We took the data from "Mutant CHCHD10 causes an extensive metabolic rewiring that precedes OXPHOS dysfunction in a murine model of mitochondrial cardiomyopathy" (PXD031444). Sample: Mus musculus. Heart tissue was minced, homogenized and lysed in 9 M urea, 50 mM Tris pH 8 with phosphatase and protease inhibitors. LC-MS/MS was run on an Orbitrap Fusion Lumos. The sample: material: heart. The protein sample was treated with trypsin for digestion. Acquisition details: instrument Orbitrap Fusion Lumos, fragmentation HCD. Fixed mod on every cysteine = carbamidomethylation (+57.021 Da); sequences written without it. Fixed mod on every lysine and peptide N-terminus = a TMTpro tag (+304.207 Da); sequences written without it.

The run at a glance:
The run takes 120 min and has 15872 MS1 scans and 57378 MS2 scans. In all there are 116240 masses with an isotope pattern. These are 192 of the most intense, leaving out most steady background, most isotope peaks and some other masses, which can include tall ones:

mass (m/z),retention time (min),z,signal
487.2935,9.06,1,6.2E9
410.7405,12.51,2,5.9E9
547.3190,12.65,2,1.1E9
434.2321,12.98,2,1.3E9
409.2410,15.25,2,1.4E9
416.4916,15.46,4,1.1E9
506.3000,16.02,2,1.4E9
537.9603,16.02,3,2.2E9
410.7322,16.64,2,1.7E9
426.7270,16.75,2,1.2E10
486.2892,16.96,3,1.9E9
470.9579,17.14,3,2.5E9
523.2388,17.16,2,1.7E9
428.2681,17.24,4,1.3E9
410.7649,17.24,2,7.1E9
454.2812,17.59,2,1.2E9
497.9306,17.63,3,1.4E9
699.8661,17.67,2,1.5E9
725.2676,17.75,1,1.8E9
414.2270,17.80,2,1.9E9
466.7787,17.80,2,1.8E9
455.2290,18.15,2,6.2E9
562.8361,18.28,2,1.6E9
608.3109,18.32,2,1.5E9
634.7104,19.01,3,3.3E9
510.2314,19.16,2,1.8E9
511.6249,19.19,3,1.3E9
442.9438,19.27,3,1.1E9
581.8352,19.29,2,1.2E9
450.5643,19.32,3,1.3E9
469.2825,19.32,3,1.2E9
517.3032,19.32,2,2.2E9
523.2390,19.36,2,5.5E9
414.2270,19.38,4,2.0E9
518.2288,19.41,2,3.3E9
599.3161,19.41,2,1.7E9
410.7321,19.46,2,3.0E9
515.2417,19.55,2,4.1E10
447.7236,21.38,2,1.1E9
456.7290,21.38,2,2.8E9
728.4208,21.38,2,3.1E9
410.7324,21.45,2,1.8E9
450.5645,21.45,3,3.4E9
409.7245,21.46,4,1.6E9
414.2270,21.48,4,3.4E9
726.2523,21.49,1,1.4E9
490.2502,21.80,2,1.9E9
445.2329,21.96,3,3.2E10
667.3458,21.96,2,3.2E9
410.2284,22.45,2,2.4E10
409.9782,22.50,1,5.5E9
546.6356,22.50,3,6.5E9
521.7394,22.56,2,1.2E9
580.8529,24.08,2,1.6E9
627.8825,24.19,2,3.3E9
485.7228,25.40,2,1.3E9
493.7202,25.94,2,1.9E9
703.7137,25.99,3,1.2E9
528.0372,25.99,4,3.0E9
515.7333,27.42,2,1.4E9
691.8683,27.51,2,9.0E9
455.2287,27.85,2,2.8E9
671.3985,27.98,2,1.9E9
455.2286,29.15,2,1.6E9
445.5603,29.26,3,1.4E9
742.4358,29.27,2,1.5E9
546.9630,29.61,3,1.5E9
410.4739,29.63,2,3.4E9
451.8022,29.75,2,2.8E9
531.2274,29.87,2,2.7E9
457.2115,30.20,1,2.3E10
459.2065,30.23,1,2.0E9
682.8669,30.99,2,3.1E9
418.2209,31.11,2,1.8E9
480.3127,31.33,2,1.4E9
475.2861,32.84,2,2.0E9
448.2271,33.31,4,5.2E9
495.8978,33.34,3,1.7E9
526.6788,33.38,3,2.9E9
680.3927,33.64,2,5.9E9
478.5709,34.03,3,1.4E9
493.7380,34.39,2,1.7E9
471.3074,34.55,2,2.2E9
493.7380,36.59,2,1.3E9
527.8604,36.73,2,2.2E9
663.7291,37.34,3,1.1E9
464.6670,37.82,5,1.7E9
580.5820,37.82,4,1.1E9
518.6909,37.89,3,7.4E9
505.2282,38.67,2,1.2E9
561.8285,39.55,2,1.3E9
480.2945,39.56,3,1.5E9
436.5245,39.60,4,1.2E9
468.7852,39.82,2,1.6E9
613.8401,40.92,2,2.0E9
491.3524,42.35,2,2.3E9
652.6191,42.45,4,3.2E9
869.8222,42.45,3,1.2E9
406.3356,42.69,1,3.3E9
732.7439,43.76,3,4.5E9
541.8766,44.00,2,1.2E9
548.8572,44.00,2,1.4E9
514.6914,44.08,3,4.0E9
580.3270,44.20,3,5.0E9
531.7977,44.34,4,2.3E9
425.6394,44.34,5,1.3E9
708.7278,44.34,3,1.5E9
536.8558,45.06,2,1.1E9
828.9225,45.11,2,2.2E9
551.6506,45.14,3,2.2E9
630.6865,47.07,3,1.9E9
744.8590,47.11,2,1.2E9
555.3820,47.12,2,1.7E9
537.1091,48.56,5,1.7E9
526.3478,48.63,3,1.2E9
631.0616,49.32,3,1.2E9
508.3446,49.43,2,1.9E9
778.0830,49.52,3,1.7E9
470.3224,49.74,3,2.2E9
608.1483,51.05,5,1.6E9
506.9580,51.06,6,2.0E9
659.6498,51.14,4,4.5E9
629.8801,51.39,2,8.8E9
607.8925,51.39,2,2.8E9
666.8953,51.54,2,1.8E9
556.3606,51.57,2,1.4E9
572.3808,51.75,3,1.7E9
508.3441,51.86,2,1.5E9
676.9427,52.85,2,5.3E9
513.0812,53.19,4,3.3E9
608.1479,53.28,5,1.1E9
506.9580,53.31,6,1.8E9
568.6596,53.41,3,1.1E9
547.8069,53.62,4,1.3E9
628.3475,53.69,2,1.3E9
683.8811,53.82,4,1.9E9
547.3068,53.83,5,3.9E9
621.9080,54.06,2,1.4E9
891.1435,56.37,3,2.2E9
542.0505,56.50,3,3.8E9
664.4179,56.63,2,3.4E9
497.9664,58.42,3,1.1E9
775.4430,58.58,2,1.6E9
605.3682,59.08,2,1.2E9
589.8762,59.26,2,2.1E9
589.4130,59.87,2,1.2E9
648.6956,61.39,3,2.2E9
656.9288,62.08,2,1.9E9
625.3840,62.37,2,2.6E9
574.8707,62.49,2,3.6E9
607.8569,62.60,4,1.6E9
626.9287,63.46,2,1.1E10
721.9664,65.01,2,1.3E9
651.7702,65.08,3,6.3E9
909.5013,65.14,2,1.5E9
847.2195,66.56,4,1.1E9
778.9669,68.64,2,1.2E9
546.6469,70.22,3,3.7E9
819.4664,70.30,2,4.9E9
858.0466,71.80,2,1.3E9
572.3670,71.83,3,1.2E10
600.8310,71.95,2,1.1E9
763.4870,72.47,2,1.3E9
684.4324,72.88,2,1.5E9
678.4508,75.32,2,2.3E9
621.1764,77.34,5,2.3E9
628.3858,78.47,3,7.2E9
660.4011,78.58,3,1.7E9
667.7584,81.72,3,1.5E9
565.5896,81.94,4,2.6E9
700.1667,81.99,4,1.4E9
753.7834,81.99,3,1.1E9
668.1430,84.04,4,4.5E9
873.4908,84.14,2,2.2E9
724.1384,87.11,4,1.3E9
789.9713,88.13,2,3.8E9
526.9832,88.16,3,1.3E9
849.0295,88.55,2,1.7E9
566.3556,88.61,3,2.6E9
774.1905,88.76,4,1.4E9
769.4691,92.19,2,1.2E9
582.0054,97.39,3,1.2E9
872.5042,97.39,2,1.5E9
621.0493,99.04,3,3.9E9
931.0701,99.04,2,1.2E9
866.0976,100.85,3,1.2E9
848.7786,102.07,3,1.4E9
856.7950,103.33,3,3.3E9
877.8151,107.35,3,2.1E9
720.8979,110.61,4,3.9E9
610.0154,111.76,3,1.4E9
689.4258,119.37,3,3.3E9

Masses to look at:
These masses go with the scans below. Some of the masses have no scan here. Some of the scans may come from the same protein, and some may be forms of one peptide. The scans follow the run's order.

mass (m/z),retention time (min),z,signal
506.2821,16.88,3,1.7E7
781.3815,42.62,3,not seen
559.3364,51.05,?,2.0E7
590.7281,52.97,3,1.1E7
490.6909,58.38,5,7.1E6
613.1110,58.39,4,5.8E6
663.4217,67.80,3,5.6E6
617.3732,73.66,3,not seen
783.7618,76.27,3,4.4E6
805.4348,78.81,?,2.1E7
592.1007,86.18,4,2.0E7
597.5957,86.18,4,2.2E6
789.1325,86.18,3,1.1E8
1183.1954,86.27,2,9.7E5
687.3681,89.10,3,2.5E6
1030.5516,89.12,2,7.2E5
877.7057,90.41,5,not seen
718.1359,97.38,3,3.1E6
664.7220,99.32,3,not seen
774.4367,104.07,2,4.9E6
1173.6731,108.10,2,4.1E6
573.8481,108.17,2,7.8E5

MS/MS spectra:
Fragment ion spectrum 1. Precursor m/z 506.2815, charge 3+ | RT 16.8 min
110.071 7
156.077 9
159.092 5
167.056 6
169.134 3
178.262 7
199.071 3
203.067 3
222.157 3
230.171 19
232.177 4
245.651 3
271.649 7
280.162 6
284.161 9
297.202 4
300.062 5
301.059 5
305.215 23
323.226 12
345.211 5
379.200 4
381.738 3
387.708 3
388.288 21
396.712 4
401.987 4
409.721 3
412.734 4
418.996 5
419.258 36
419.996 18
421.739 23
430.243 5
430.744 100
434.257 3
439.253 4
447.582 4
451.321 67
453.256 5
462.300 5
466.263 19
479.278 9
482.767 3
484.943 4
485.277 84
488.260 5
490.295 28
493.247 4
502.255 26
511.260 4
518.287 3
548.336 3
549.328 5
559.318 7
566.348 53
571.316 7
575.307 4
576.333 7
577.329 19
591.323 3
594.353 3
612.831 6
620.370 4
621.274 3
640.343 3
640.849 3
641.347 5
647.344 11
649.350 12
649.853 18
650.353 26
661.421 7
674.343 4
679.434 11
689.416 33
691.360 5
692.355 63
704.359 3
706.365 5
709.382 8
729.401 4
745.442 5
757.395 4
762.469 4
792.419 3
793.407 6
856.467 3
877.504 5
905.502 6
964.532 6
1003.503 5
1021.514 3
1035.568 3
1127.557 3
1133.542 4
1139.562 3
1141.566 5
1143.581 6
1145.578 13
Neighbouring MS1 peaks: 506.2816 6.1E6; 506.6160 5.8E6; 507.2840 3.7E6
Hits: unknown

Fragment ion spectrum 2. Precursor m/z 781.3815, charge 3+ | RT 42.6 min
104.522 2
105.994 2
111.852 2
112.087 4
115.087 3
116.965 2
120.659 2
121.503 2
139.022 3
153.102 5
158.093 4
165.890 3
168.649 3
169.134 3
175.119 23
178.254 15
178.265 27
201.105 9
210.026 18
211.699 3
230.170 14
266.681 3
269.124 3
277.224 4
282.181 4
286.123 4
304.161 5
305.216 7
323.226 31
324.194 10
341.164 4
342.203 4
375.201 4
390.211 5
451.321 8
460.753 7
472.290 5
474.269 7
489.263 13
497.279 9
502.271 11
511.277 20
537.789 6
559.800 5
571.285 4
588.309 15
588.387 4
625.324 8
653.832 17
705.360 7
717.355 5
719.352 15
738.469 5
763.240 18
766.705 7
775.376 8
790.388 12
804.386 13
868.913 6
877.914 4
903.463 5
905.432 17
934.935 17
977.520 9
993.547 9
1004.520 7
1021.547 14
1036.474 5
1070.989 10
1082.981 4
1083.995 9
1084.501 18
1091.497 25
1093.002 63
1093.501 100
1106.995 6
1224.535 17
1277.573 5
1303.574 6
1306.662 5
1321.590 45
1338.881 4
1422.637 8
Hits: {"ARDCLTPMGMTSENVAER": "almost certain, 99%"}
From: 3-ketoacyl-CoA thiolase A, peroxisomal (Acaa1a, Q921H8)
Fragment annotation:
ion	m/z
imm. R-NH3	112.087
y1-NH3	158.093
y1	175.119
b2++	266.681
PMG internal	286.123
y2	304.161
cleaved tag	305.216
b3++	324.194
y3	375.201
b5++	460.753
y4	474.269
b6-H2O++	502.271
b6++	511.277
b7++	559.800
y5-NH3	571.285
y5	588.309
b8++	625.324
b9++	653.832
y6	717.355
b10++	719.352
precursor-H2O+++	775.376
b4-NH3	790.388
y7	804.386
b13-H2O++	868.913
b13++	877.914
b5-NH3	903.463
y8	905.432
b14++	934.935
a6	993.547
b6-NH3	1004.520
b6	1021.547
y9	1036.474
b17++	1084.501
y10	1093.501
y11	1224.535
y12-H2O	1303.574
b9	1306.662
y12	1321.590
y13	1422.637

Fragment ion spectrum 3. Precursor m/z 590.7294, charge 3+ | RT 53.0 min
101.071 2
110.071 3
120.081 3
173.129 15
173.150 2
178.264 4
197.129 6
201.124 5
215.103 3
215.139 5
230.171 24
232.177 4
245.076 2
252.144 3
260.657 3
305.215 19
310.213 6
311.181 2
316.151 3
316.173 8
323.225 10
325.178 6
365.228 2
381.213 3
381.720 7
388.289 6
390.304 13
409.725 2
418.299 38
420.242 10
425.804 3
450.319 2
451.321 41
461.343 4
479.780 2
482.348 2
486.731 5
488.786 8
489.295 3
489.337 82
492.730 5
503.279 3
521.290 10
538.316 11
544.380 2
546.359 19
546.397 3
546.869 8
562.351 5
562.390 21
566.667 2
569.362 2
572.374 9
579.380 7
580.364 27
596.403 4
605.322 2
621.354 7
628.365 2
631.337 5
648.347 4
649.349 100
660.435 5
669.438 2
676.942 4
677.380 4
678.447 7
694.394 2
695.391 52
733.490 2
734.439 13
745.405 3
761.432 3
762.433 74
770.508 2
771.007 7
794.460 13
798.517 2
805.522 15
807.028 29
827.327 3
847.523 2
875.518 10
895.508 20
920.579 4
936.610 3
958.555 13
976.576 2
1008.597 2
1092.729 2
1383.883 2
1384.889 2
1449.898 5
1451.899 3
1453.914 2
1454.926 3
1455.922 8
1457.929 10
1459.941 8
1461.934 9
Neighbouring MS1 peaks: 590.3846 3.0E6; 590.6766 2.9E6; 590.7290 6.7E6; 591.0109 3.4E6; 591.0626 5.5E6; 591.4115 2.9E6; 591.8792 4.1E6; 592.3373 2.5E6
Hits: {"LKLEVQK": "highly likely, 90%"}
From: Cdc42-interacting protein 4 (Trip10, Q8CJ53)
Fragment annotation:
ion	m/z
imm. Q	101.071
cleaved tag	305.215
a1	390.304
b1	418.299
b2++	425.804
y1	451.321
b3++	482.348
b4++	546.869
y2-NH3	562.351
y2	579.380
b5++	596.403
b6++	660.435
y6++	676.942
y3	678.447
y5	920.579
b4	1092.729
Probably co-isolated: DTQLITVDEK/3 at m/z 590.68, with b2 521.290, y2 580.364, b3 649.349, y3 695.391, b4 762.433, y4 794.460, b5 875.518, y5 895.508, y6 1008.597

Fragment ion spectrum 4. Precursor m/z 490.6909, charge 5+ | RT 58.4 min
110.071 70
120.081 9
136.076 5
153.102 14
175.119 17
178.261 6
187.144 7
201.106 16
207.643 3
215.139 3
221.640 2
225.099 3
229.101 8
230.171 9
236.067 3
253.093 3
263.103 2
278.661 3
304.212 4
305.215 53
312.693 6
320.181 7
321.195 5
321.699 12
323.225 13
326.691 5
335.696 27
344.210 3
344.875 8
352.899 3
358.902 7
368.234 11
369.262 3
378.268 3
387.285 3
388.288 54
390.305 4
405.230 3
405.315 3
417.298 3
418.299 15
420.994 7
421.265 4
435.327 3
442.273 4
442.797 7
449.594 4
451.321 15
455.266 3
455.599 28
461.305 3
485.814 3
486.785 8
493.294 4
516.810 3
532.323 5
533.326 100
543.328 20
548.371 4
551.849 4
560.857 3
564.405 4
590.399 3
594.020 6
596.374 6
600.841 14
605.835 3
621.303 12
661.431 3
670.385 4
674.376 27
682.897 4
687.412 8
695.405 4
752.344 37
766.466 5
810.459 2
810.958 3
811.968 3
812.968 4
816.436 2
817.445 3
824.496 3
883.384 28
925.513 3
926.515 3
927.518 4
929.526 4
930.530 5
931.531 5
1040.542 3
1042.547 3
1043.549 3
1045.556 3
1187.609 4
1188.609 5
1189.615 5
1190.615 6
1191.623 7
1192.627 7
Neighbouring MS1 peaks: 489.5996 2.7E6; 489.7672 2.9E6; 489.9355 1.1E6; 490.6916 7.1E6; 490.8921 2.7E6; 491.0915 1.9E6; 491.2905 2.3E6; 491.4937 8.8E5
Hits: {"LDHKFDLMYAKR": "almost certain, 99%"}
From: Tubulin alpha-1B chain (Tuba1b, P05213) (or a close relative)
Fragment annotation:
ion	m/z
imm. H	110.071
imm. F	120.081
imm. Y	136.076
y1	175.119
DH-CO internal	225.099
DH internal	253.093
FD internal	263.103
y2++	304.212
cleaved tag	305.215
b3-H2O++	326.691
b3++	335.696
b4+++	368.234
a1	390.305
b1	418.299
y4++	421.265
b6+++	455.599
y5++	486.785
b7+++	493.294
b2	533.326
y6++	543.328
b4++	551.849
y2-NH3	590.399
y9+++	594.020
y7++	600.841
y3-NH3	661.431
b3	670.385
y8++	674.376
b6++	682.897
KFD internal	695.405
y4-NH3	824.496

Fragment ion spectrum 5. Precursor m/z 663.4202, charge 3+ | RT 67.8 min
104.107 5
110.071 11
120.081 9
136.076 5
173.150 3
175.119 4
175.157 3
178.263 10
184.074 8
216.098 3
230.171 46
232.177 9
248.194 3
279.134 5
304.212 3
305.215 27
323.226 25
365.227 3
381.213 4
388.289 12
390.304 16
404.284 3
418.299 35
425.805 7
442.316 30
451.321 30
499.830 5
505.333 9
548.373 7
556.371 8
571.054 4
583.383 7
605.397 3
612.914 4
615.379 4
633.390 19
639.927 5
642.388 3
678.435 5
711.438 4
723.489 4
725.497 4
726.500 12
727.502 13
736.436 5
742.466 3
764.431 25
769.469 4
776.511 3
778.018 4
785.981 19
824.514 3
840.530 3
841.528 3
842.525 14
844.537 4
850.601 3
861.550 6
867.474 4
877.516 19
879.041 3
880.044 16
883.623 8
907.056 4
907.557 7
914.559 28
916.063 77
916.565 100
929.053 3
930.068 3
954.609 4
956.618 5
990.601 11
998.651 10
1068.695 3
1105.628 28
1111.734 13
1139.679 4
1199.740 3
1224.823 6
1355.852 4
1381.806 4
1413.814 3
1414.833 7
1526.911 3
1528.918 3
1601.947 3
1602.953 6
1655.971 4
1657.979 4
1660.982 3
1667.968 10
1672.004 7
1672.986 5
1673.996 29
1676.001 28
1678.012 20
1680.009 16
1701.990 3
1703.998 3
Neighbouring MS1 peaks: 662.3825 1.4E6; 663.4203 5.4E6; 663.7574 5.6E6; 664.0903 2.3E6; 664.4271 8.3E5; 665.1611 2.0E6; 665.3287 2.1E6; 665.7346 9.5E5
Hits: {"LSQMILDKK": "almost certain, 99%"}
From: 26S proteasome non-ATPase regulatory subunit 11 (Psmd11, Q8BG32)
Fragment annotation:
ion	m/z
cleaved tag	305.215
a1	390.304
b1	418.299
y2++	442.316
y1	451.321
y3++	499.830
b2	505.333
y4++	556.371
a3	605.397
y5++	612.914
b3-H2O	615.379
b3	633.390
y6++	678.435
a4	736.436
y7++	742.466
b4	764.431
b8++	769.469
y8++	785.981
b5	877.516
y2	883.623
b6	990.601
y3	998.651
b7	1105.628
y4	1111.734
y5	1224.823
y6	1355.852

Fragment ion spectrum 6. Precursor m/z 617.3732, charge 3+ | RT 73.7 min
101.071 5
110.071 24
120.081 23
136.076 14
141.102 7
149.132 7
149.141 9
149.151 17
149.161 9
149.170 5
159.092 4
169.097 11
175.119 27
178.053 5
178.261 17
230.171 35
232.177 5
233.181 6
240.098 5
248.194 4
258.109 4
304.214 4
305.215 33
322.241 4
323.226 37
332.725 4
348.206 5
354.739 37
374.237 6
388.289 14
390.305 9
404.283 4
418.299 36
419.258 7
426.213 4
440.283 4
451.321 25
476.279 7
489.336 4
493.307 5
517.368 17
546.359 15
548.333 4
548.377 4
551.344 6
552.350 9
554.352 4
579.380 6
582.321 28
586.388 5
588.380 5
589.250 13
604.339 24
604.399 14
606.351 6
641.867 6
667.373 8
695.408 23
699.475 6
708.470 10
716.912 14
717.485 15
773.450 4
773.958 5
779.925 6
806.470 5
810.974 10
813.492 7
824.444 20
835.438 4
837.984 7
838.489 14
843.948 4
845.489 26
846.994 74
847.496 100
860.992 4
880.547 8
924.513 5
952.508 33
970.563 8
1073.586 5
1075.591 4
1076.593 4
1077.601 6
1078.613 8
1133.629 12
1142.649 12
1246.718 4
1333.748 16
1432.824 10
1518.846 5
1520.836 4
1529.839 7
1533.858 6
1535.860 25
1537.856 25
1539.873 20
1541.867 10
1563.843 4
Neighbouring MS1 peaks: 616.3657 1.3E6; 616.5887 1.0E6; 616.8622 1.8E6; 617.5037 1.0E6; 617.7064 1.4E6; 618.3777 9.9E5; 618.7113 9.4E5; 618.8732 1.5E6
Hits: {"LVSLYFDTKR": "almost certain, 99%"}
From: 26S proteasome non-ATPase regulatory subunit 11 (Psmd11, Q8BG32)
Fragment annotation:
ion	m/z
imm. F	120.081
imm. Y	136.076
y1	175.119
y2++	304.214
cleaved tag	305.215
y3++	354.739
a1	390.305
b1	418.299
b2	517.368
b3-H2O	586.388
b3	604.399
y8++	667.373
b4-H2O	699.475
y3	708.470
y9++	716.912
b4	717.485
y4-NH3	806.470
b5	880.547
y5	970.563
y6	1133.629
b7	1142.649
y7	1246.718
y8	1333.748
y9	1432.824

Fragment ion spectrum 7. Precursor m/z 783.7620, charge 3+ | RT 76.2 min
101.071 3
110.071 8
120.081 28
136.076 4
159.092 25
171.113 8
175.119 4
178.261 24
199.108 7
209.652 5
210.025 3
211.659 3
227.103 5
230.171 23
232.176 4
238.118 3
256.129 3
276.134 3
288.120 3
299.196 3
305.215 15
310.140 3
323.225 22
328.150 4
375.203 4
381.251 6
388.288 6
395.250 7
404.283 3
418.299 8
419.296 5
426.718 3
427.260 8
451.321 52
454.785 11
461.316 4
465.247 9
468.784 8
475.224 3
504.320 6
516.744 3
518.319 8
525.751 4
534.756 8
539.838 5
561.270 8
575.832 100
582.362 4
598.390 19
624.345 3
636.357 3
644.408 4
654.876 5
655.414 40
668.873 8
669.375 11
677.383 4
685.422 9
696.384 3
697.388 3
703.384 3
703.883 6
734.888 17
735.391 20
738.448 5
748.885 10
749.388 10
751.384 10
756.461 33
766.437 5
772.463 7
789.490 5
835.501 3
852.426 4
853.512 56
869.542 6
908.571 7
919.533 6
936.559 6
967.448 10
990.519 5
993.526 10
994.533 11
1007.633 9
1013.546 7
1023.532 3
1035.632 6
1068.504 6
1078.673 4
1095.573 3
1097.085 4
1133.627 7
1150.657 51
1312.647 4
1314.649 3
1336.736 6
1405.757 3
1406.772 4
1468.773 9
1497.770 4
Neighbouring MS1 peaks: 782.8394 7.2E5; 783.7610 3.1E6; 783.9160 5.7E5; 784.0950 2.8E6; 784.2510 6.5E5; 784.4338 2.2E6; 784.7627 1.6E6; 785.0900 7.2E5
Hits: {"RSIQFVDWCPTGFK": "almost certain, 99%"}
From: Tubulin alpha-1B chain (Tuba1b, P05213) (or a close relative)
Fragment annotation:
ion	m/z
imm. Q	101.071
imm. F	120.081
imm. W	159.092
PT-CO internal	171.113
PT internal	199.108
PTG-H2O internal	238.118
PTG internal	256.129
QF internal	276.134
cleaved tag	305.215
QFV internal	375.203
b4++	395.250
y5++	427.260
y1	451.321
b1	461.316
b5++	468.784
b6++	518.319
b7++	575.832
y2	598.390
b3-NH3	644.408
y3	655.414
b8++	668.873
b8++ iso1	669.375
y4-H2O	738.448
b9++	748.885
b9++ iso1	749.388
y4	756.461
b4-NH3	772.463
b4	789.490
y5-H2O	835.501
y5	853.512
a5	908.571
b5-NH3	919.533
b5	936.559
a6	1007.633
y6	1013.546
b6	1035.632
b7-NH3	1133.627
b7	1150.657
y8	1314.649
b8	1336.736
Probably co-isolated: ETTDTDTADQVIASFK/3 at m/z 784.08, with b3 636.357, y3 685.422, b4 751.384, b5 852.426, y5 869.542, b7 1068.504

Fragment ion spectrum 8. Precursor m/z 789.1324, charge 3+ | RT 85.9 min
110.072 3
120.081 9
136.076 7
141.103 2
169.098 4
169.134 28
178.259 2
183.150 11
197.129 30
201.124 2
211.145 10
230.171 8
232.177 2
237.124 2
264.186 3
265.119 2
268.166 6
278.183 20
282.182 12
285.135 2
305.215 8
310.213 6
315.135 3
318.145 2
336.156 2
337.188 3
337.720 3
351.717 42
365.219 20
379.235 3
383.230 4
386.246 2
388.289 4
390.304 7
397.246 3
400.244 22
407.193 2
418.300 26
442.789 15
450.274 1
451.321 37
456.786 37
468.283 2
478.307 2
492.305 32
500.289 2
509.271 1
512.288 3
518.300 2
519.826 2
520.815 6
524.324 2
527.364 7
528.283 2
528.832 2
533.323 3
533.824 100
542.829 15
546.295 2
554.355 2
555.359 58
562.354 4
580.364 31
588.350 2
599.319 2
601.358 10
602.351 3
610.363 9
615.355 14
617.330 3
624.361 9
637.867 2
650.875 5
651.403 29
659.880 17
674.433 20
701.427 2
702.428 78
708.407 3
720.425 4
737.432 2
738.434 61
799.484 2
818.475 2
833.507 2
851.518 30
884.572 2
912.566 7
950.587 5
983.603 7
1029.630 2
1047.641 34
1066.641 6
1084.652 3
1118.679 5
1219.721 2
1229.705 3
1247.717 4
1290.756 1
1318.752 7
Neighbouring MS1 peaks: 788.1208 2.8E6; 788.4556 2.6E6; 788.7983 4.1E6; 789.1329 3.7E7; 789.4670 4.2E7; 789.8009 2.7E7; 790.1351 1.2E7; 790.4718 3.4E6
Hits: {"IHFPLATYAPVISAEK": "almost certain, 99%"}
From: Tubulin alpha-1B chain (Tuba1b, P05213) (or a close relative)
Fragment annotation:
ion	m/z
imm. H	110.072
imm. F	120.081
imm. Y	136.076
AP-CO internal	141.103
AP internal	169.098
PV-CO internal	169.134
PL-CO internal	183.150
PV internal	197.129
IS internal	201.124
PL internal	211.145
TY-CO internal	237.124
TY internal	265.119
APV internal	268.166
b2++	278.183
PLA internal	282.182
HF internal	285.135
cleaved tag	305.215
PVI internal	310.213
ATY-H2O internal	318.145
ATY internal	336.156
b3++	351.717
PLAT internal	383.230
a1	390.304
PVIS internal	397.246
b4++	400.244
ATYA internal	407.193
b1	418.300
y1	451.321
b5++	456.786
PVISA internal	468.283
b6++	492.305
y7++	524.324
a2	527.364
b7-H2O++	533.824
b7++	542.829
PLATY internal	546.295
b2	555.359
y2-H2O	562.354
y2	580.364
b8-H2O++	615.355
PLATYA internal	617.330
b8++	624.361
b9-H2O++	650.875
y3	651.403
b9++	659.880
a3	674.433
b3	702.428
b10++	708.407
y4-H2O	720.425
y4	738.434
b4	799.484
y5-H2O	833.507
y5	851.518
a5	884.572
b5	912.566
y6	950.587
b6	983.603
y7-H2O	1029.630
y7	1047.641
b7-H2O	1066.641
b7	1084.652
y8	1118.679
a8	1219.721
b8-H2O	1229.705
b8	1247.717
a9	1290.756
b9	1318.752

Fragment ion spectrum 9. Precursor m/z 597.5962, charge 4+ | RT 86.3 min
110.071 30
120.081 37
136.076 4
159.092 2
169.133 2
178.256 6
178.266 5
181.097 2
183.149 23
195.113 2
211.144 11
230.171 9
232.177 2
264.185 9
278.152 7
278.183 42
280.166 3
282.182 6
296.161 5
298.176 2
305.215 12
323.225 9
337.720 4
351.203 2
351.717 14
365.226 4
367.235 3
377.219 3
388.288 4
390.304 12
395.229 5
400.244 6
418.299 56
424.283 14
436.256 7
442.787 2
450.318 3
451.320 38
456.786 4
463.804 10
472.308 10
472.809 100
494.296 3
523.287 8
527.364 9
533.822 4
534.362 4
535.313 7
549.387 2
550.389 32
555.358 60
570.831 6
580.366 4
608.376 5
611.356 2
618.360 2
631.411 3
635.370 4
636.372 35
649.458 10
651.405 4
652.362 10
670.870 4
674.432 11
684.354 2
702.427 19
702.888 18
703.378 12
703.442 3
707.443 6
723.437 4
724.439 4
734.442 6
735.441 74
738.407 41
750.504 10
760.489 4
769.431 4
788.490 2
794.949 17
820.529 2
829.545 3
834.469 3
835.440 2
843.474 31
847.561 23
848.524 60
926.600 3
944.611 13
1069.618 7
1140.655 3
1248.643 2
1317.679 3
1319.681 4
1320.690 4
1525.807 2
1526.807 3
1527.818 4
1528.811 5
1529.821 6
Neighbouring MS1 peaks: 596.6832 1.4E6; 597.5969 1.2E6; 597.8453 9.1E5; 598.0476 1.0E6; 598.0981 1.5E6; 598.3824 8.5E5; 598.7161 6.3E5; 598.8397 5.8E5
Hits: no peptide assigned

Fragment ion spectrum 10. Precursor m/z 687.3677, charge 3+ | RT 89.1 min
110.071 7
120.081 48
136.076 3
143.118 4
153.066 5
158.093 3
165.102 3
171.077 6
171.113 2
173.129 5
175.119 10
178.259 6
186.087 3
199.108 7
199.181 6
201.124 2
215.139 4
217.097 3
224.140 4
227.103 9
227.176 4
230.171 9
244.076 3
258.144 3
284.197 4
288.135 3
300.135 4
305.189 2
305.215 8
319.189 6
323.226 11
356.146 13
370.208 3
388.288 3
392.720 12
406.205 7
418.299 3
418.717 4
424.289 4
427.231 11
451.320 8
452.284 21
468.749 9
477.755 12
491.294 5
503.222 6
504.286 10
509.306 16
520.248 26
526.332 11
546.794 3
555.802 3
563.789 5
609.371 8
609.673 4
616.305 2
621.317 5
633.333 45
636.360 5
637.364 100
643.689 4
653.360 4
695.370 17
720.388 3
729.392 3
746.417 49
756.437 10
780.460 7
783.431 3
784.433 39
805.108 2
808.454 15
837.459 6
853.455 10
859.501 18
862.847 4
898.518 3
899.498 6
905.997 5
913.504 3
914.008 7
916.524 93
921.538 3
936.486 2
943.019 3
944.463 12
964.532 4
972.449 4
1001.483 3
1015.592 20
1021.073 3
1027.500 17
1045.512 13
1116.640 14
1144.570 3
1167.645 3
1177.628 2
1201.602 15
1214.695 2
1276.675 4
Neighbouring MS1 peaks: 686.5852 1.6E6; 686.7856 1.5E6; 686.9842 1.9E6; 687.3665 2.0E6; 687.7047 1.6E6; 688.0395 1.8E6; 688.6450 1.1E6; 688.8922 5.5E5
Hits: {"FGQFCTVGILINSGSR": "almost certain, 99%"}
From: Mitochondrial-processing peptidase subunit alpha (Pmpca, Q9DC61)
Fragment annotation:
ion	m/z
imm. F	120.081
GI-CO internal	143.118
y1-NH3	158.093
GI internal	171.113
TV-CO internal	173.129
y1	175.119
GQ internal	186.087
IL-CO internal	199.181
TV internal	201.124
IL internal	227.176
TVG internal	258.144
GIL internal	284.197
cleaved tag	305.215
y4	406.205
a1	424.289
b1	452.284
b2-H2O	491.294
y5-NH3	503.222
b2	509.306
y5	520.248
a3	609.371
y6-NH3	616.305
y6	633.333
b3	637.364
y7-NH3	729.392
y7	746.417
a4	756.437
b4	784.433
y8	859.501
y9-H2O	898.518
y9-NH3	899.498
y9	916.524
b5	944.463
y10	1015.592
b6-H2O	1027.500
b6	1045.512
y11	1116.640
b7	1144.570
b8	1201.602
y12	1276.675

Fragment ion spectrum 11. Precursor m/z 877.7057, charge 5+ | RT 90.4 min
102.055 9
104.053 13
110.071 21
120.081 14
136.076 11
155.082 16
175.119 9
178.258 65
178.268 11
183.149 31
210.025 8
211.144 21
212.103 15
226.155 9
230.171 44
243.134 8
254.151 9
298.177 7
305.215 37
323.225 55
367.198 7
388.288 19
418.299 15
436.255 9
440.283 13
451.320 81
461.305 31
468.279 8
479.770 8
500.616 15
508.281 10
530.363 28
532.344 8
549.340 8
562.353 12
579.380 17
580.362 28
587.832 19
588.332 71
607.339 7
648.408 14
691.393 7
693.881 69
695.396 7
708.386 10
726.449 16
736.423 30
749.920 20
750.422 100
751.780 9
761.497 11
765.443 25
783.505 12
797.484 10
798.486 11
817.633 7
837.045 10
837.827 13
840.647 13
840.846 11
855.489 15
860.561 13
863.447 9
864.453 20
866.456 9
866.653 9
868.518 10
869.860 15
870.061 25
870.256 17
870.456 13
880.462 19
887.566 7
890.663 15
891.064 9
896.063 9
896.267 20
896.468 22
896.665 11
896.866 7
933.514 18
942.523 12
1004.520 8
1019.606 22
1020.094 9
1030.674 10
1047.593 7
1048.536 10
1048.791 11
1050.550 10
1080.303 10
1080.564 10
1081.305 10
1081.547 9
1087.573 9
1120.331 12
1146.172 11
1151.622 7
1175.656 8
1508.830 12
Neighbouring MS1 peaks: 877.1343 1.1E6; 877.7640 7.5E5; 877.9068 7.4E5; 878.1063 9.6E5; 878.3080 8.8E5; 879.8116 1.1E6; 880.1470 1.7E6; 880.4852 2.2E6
Hits: {"RFSSGATYPNIPLSSPLPGVPKPIFATVDGQEK via the M+1 peak": "highly likely, 85%", "RFSSGATYPN[Deamidated]IPLSSPLPGVPKPIFATVDGQEK": "less likely, 5%"}
The 1 Da shift has two readings: isotope or deamidation.
From: Mitochondrial-processing peptidase subunit alpha (Pmpca, Q9DC61)
Fragment annotation (best match):
ion	m/z
imm. E	102.055
imm. F	120.081
imm. Y	136.076
cleaved tag	305.215
y1	451.320
y2-H2O	562.353
y2	580.362
y3-NH3	691.393
y4	765.443
y5-NH3	863.447
y5-NH3 iso1	864.453
y5	880.462
y16++	1146.172
y8	1151.622
y11	1508.830

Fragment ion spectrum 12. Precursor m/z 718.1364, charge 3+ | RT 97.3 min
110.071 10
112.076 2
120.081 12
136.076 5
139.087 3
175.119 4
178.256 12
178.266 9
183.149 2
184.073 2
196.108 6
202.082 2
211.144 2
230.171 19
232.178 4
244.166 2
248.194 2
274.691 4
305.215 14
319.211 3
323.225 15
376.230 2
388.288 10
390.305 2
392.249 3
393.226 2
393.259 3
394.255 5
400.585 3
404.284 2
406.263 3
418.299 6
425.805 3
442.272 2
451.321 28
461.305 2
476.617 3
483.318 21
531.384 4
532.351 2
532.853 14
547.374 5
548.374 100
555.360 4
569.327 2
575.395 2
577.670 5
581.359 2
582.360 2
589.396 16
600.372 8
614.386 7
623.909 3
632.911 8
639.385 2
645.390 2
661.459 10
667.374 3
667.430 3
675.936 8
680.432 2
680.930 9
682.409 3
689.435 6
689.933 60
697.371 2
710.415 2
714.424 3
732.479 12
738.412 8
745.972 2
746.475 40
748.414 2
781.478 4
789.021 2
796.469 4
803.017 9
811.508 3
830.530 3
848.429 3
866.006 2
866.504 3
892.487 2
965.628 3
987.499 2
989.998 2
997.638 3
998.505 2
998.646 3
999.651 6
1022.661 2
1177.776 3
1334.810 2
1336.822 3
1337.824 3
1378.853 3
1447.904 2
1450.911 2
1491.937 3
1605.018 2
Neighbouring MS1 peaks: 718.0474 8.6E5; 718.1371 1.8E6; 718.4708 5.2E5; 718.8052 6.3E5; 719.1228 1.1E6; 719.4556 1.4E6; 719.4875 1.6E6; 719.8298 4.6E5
Hits: {"INIVKMAILPK": "about even, 55%"}
From: LINE-1 retrotransposable element ORF2 protein (Pol, P11369), if the peptide is right
Fragment annotation:
ion	m/z
LP-CO internal	183.149
LP internal	211.144
y2++	274.691
cleaved tag	305.215
a1	390.305
b1	418.299
y1	451.321
b2	532.351
y2	548.374
y3	661.459
b7-H2O++	680.930
b7++	689.933
y8-NH3++	745.972
b8++	746.475
b9++	803.017
b7	1378.853
b8	1491.937
b9	1605.018

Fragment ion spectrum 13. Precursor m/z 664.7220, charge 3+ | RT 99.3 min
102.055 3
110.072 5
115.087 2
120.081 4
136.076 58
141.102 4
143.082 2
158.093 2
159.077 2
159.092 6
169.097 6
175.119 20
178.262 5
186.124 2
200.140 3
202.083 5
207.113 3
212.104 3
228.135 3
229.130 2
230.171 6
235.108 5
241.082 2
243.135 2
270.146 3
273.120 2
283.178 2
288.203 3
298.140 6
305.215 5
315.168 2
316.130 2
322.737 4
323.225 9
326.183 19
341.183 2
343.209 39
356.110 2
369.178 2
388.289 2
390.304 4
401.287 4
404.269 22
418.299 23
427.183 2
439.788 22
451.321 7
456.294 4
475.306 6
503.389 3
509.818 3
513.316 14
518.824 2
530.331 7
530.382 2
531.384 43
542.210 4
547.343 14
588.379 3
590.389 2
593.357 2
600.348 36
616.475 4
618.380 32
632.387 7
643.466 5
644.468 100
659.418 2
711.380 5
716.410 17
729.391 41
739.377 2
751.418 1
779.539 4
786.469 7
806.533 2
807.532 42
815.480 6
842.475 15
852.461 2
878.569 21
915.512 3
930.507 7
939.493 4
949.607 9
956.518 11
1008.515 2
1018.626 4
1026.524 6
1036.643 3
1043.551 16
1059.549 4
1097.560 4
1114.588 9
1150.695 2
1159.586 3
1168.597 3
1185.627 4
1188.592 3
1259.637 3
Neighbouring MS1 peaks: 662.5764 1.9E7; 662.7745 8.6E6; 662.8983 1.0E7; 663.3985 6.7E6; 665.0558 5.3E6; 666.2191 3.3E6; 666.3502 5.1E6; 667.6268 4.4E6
Hits: {"LLIYAASNLESGIPAR": "almost certain, 99%"}
From: Ig kappa chain V-III region CBPC 101 (P01664)
Fragment annotation:
ion	m/z
imm. E	102.055
AA-CO internal	115.087
imm. Y	136.076
PA-CO internal	141.102
AA internal	143.082
y1-NH3	158.093
AS internal	159.077
PA internal	169.097
y1	175.119
NL-CO internal	200.140
SN internal	202.083
YA-CO internal	207.113
NL internal	228.135
y2-NH3	229.130
YA internal	235.108
LE internal	243.135
ASN internal	273.120
cleaved tag	305.215
SNL internal	315.168
y3-NH3	326.183
y3	343.209
a1	390.304
b1	418.299
y4	456.294
a2	503.389
y5	513.316
b2	531.384
y6	600.348
a3	616.475
b3	644.468
y7-H2O	711.380
y7	729.391
a4	779.539
b4	807.532
y8	842.475
b5	878.569
y9-NH3	939.493
b6	949.607
y9	956.518
b7-H2O	1018.626
y10-NH3	1026.524
b7	1036.643
y10	1043.551
y11-NH3	1097.560
y11	1114.588
y12-NH3	1168.597
y12	1185.627

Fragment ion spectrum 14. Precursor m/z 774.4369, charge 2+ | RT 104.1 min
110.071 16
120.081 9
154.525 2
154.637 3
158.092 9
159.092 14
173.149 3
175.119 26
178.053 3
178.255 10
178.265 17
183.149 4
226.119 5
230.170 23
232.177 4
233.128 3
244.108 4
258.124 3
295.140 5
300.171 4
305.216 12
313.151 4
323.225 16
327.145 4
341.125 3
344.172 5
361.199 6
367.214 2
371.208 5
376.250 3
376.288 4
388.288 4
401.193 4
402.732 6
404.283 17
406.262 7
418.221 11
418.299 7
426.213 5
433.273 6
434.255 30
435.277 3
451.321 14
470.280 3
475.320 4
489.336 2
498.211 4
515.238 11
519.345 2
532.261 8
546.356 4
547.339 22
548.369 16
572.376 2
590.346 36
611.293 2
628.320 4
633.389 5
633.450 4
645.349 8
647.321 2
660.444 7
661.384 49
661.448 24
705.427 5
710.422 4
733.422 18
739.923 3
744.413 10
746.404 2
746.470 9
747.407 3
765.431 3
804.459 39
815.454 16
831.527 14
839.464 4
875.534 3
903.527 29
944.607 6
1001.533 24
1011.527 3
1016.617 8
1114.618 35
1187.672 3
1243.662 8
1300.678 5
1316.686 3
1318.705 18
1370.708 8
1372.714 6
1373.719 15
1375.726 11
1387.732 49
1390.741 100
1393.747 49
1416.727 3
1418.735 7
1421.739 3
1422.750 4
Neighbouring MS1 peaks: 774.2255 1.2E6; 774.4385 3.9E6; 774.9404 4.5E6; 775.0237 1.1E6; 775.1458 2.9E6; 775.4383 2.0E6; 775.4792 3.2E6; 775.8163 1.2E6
Hits: {"ELWAVLNGWR": "almost certain, 99%"}
From: Sorcin (Sri, Q6P069)
Fragment annotation:
ion	m/z
y1-NH3	158.092
imm. W	159.092
y1	175.119
cleaved tag	305.216
y2-NH3	344.172
y2	361.199
LWA internal	371.208
y3-NH3	401.193
a1	406.262
y3	418.221
b1	434.255
LWAV internal	470.280
y4-NH3	515.238
a2	519.345
y4	532.261
b2	547.339
y5-NH3	628.320
y5	645.349
a3	705.427
b3	733.422
y6	744.413
precursor-H2O++	765.431
b4	804.459
y7	815.454
a5	875.534
b5	903.527
y8	1001.533
b6	1016.617
y9	1114.618
b8	1187.672

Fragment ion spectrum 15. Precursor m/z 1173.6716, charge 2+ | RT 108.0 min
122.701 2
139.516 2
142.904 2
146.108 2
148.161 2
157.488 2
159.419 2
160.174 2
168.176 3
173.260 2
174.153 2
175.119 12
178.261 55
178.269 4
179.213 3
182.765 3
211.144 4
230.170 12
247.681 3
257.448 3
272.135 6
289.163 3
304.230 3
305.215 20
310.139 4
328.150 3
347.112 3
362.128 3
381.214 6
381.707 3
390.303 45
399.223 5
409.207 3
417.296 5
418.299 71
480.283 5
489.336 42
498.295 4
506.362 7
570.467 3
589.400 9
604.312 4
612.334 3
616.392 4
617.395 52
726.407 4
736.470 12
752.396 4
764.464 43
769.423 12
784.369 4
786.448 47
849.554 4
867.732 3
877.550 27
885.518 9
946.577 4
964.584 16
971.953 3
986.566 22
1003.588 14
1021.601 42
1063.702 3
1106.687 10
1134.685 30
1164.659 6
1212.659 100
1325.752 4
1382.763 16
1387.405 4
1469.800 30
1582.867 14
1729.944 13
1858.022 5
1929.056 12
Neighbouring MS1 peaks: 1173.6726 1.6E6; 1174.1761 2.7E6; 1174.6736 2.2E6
Hits: {"IAQFLSGIPETVPLSTVNR": "almost certain, 99%"}
From: 3-ketoacyl-CoA thiolase A, peroxisomal (Acaa1a, Q921H8) (or a close relative)
Fragment annotation:
ion	m/z
y1	175.119
IP internal	211.144
y2-NH3	272.135
y2	289.163
cleaved tag	305.215
PET-H2O internal	310.139
PET internal	328.150
a1	390.303
PLST internal	399.223
b1	418.299
b2	489.336
PLSTV internal	498.295
a3	589.400
PLSTVN internal	612.334
b3	617.395
a4	736.470
b4	764.464
y7-NH3	769.423
y7	786.448
a5	849.554
b5	877.550
y8	885.518
b6-H2O	946.577
b6	964.584
y9	986.566
b7-H2O	1003.588
b7	1021.601
a8	1106.687
b8	1134.685
precursor-H2O++	1164.659
y11	1212.659
y12	1325.752
y13	1382.763
y14	1469.800
y15	1582.867
y16	1729.944
y17	1858.022
y18	1929.056

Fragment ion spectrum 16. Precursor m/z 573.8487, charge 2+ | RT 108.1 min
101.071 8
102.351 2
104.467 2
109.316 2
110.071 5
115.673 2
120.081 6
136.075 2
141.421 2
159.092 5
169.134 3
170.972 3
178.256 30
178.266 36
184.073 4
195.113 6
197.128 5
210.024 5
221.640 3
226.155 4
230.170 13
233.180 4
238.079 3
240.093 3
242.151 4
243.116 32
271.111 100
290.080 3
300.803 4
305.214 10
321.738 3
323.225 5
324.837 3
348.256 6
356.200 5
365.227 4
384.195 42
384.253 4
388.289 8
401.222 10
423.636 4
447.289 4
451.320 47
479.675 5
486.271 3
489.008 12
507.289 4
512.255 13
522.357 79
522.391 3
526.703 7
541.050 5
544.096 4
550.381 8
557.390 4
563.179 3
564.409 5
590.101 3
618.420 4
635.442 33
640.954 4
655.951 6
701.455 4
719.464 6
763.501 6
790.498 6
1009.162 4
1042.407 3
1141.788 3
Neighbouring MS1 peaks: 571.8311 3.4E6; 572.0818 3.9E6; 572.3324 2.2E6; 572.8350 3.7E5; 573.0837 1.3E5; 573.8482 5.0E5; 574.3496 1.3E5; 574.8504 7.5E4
Hits: unassigned

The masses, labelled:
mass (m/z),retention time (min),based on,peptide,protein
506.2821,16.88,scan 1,unassigned,-
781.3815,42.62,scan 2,ARDCLTPMGMTSENVAER,Acaa1a
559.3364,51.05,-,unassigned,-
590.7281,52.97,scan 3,LKLEVQK,Trip10
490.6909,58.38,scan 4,LDHKFDLMYAKR,Tuba1b (or a close relative)
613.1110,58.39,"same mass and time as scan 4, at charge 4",LDHKFDLMYAKR,Tuba1b (or a close relative)
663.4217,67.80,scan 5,LSQMILDKK,Psmd11
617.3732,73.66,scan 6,LVSLYFDTKR,Psmd11
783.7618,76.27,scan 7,RSIQFVDWCPTGFK,Tuba1b (or a close relative)
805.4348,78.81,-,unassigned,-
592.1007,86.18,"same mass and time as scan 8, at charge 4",IHFPLATYAPVISAEK,Tuba1b (or a close relative)
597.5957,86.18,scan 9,unassigned,-
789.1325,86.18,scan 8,IHFPLATYAPVISAEK,Tuba1b (or a close relative)
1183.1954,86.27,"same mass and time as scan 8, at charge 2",IHFPLATYAPVISAEK,Tuba1b (or a close relative)
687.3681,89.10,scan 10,FGQFCTVGILINSGSR,Pmpca
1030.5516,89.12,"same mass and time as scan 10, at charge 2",FGQFCTVGILINSGSR,Pmpca
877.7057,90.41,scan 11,RFSSGATYPNIPLSSPLPGVPKPIFATVDGQEK via the M+1 peak,Pmpca
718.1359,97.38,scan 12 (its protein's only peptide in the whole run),INIVKMAILPK (uncertain),"Pol, if the peptide is right (rests on one peptide)"
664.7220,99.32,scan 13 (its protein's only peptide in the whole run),LLIYAASNLESGIPAR,Ig kappa chain V-III region CBPC 101 (P01664) (rests on one peptide)
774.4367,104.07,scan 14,ELWAVLNGWR,Sri
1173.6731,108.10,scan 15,IAQFLSGIPETVPLSTVNR,Acaa1a (or a close relative)
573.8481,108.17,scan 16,unassigned,-

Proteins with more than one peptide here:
- Scans 2 and 15: 2 peptides of 3-ketoacyl-CoA thiolase A, peroxisomal (Acaa1a, Q921H8). These scans cover residues 103-121 and 174-191 of its 424 residues. 1 of the peptides could also come from a close relative.
- Scans 4, 7 and 8: 3 peptides of Tubulin alpha-1B chain (Tuba1b, P05213). These scans cover residues 265-280, 339-352 and 391-402 of its 451 residues. Each could also come from a close relative.
- Scans 5 and 6: 2 peptides of 26S proteasome non-ATPase regulatory subunit 11 (Psmd11, Q8BG32). These scans cover residues 133-142 and 365-373 of its 422 residues.
- Scans 10 and 11: 2 peptides of Mitochondrial-processing peptidase subunit alpha (Pmpca, Q9DC61). These scans cover residues 31-63 and 83-98 of its 524 residues.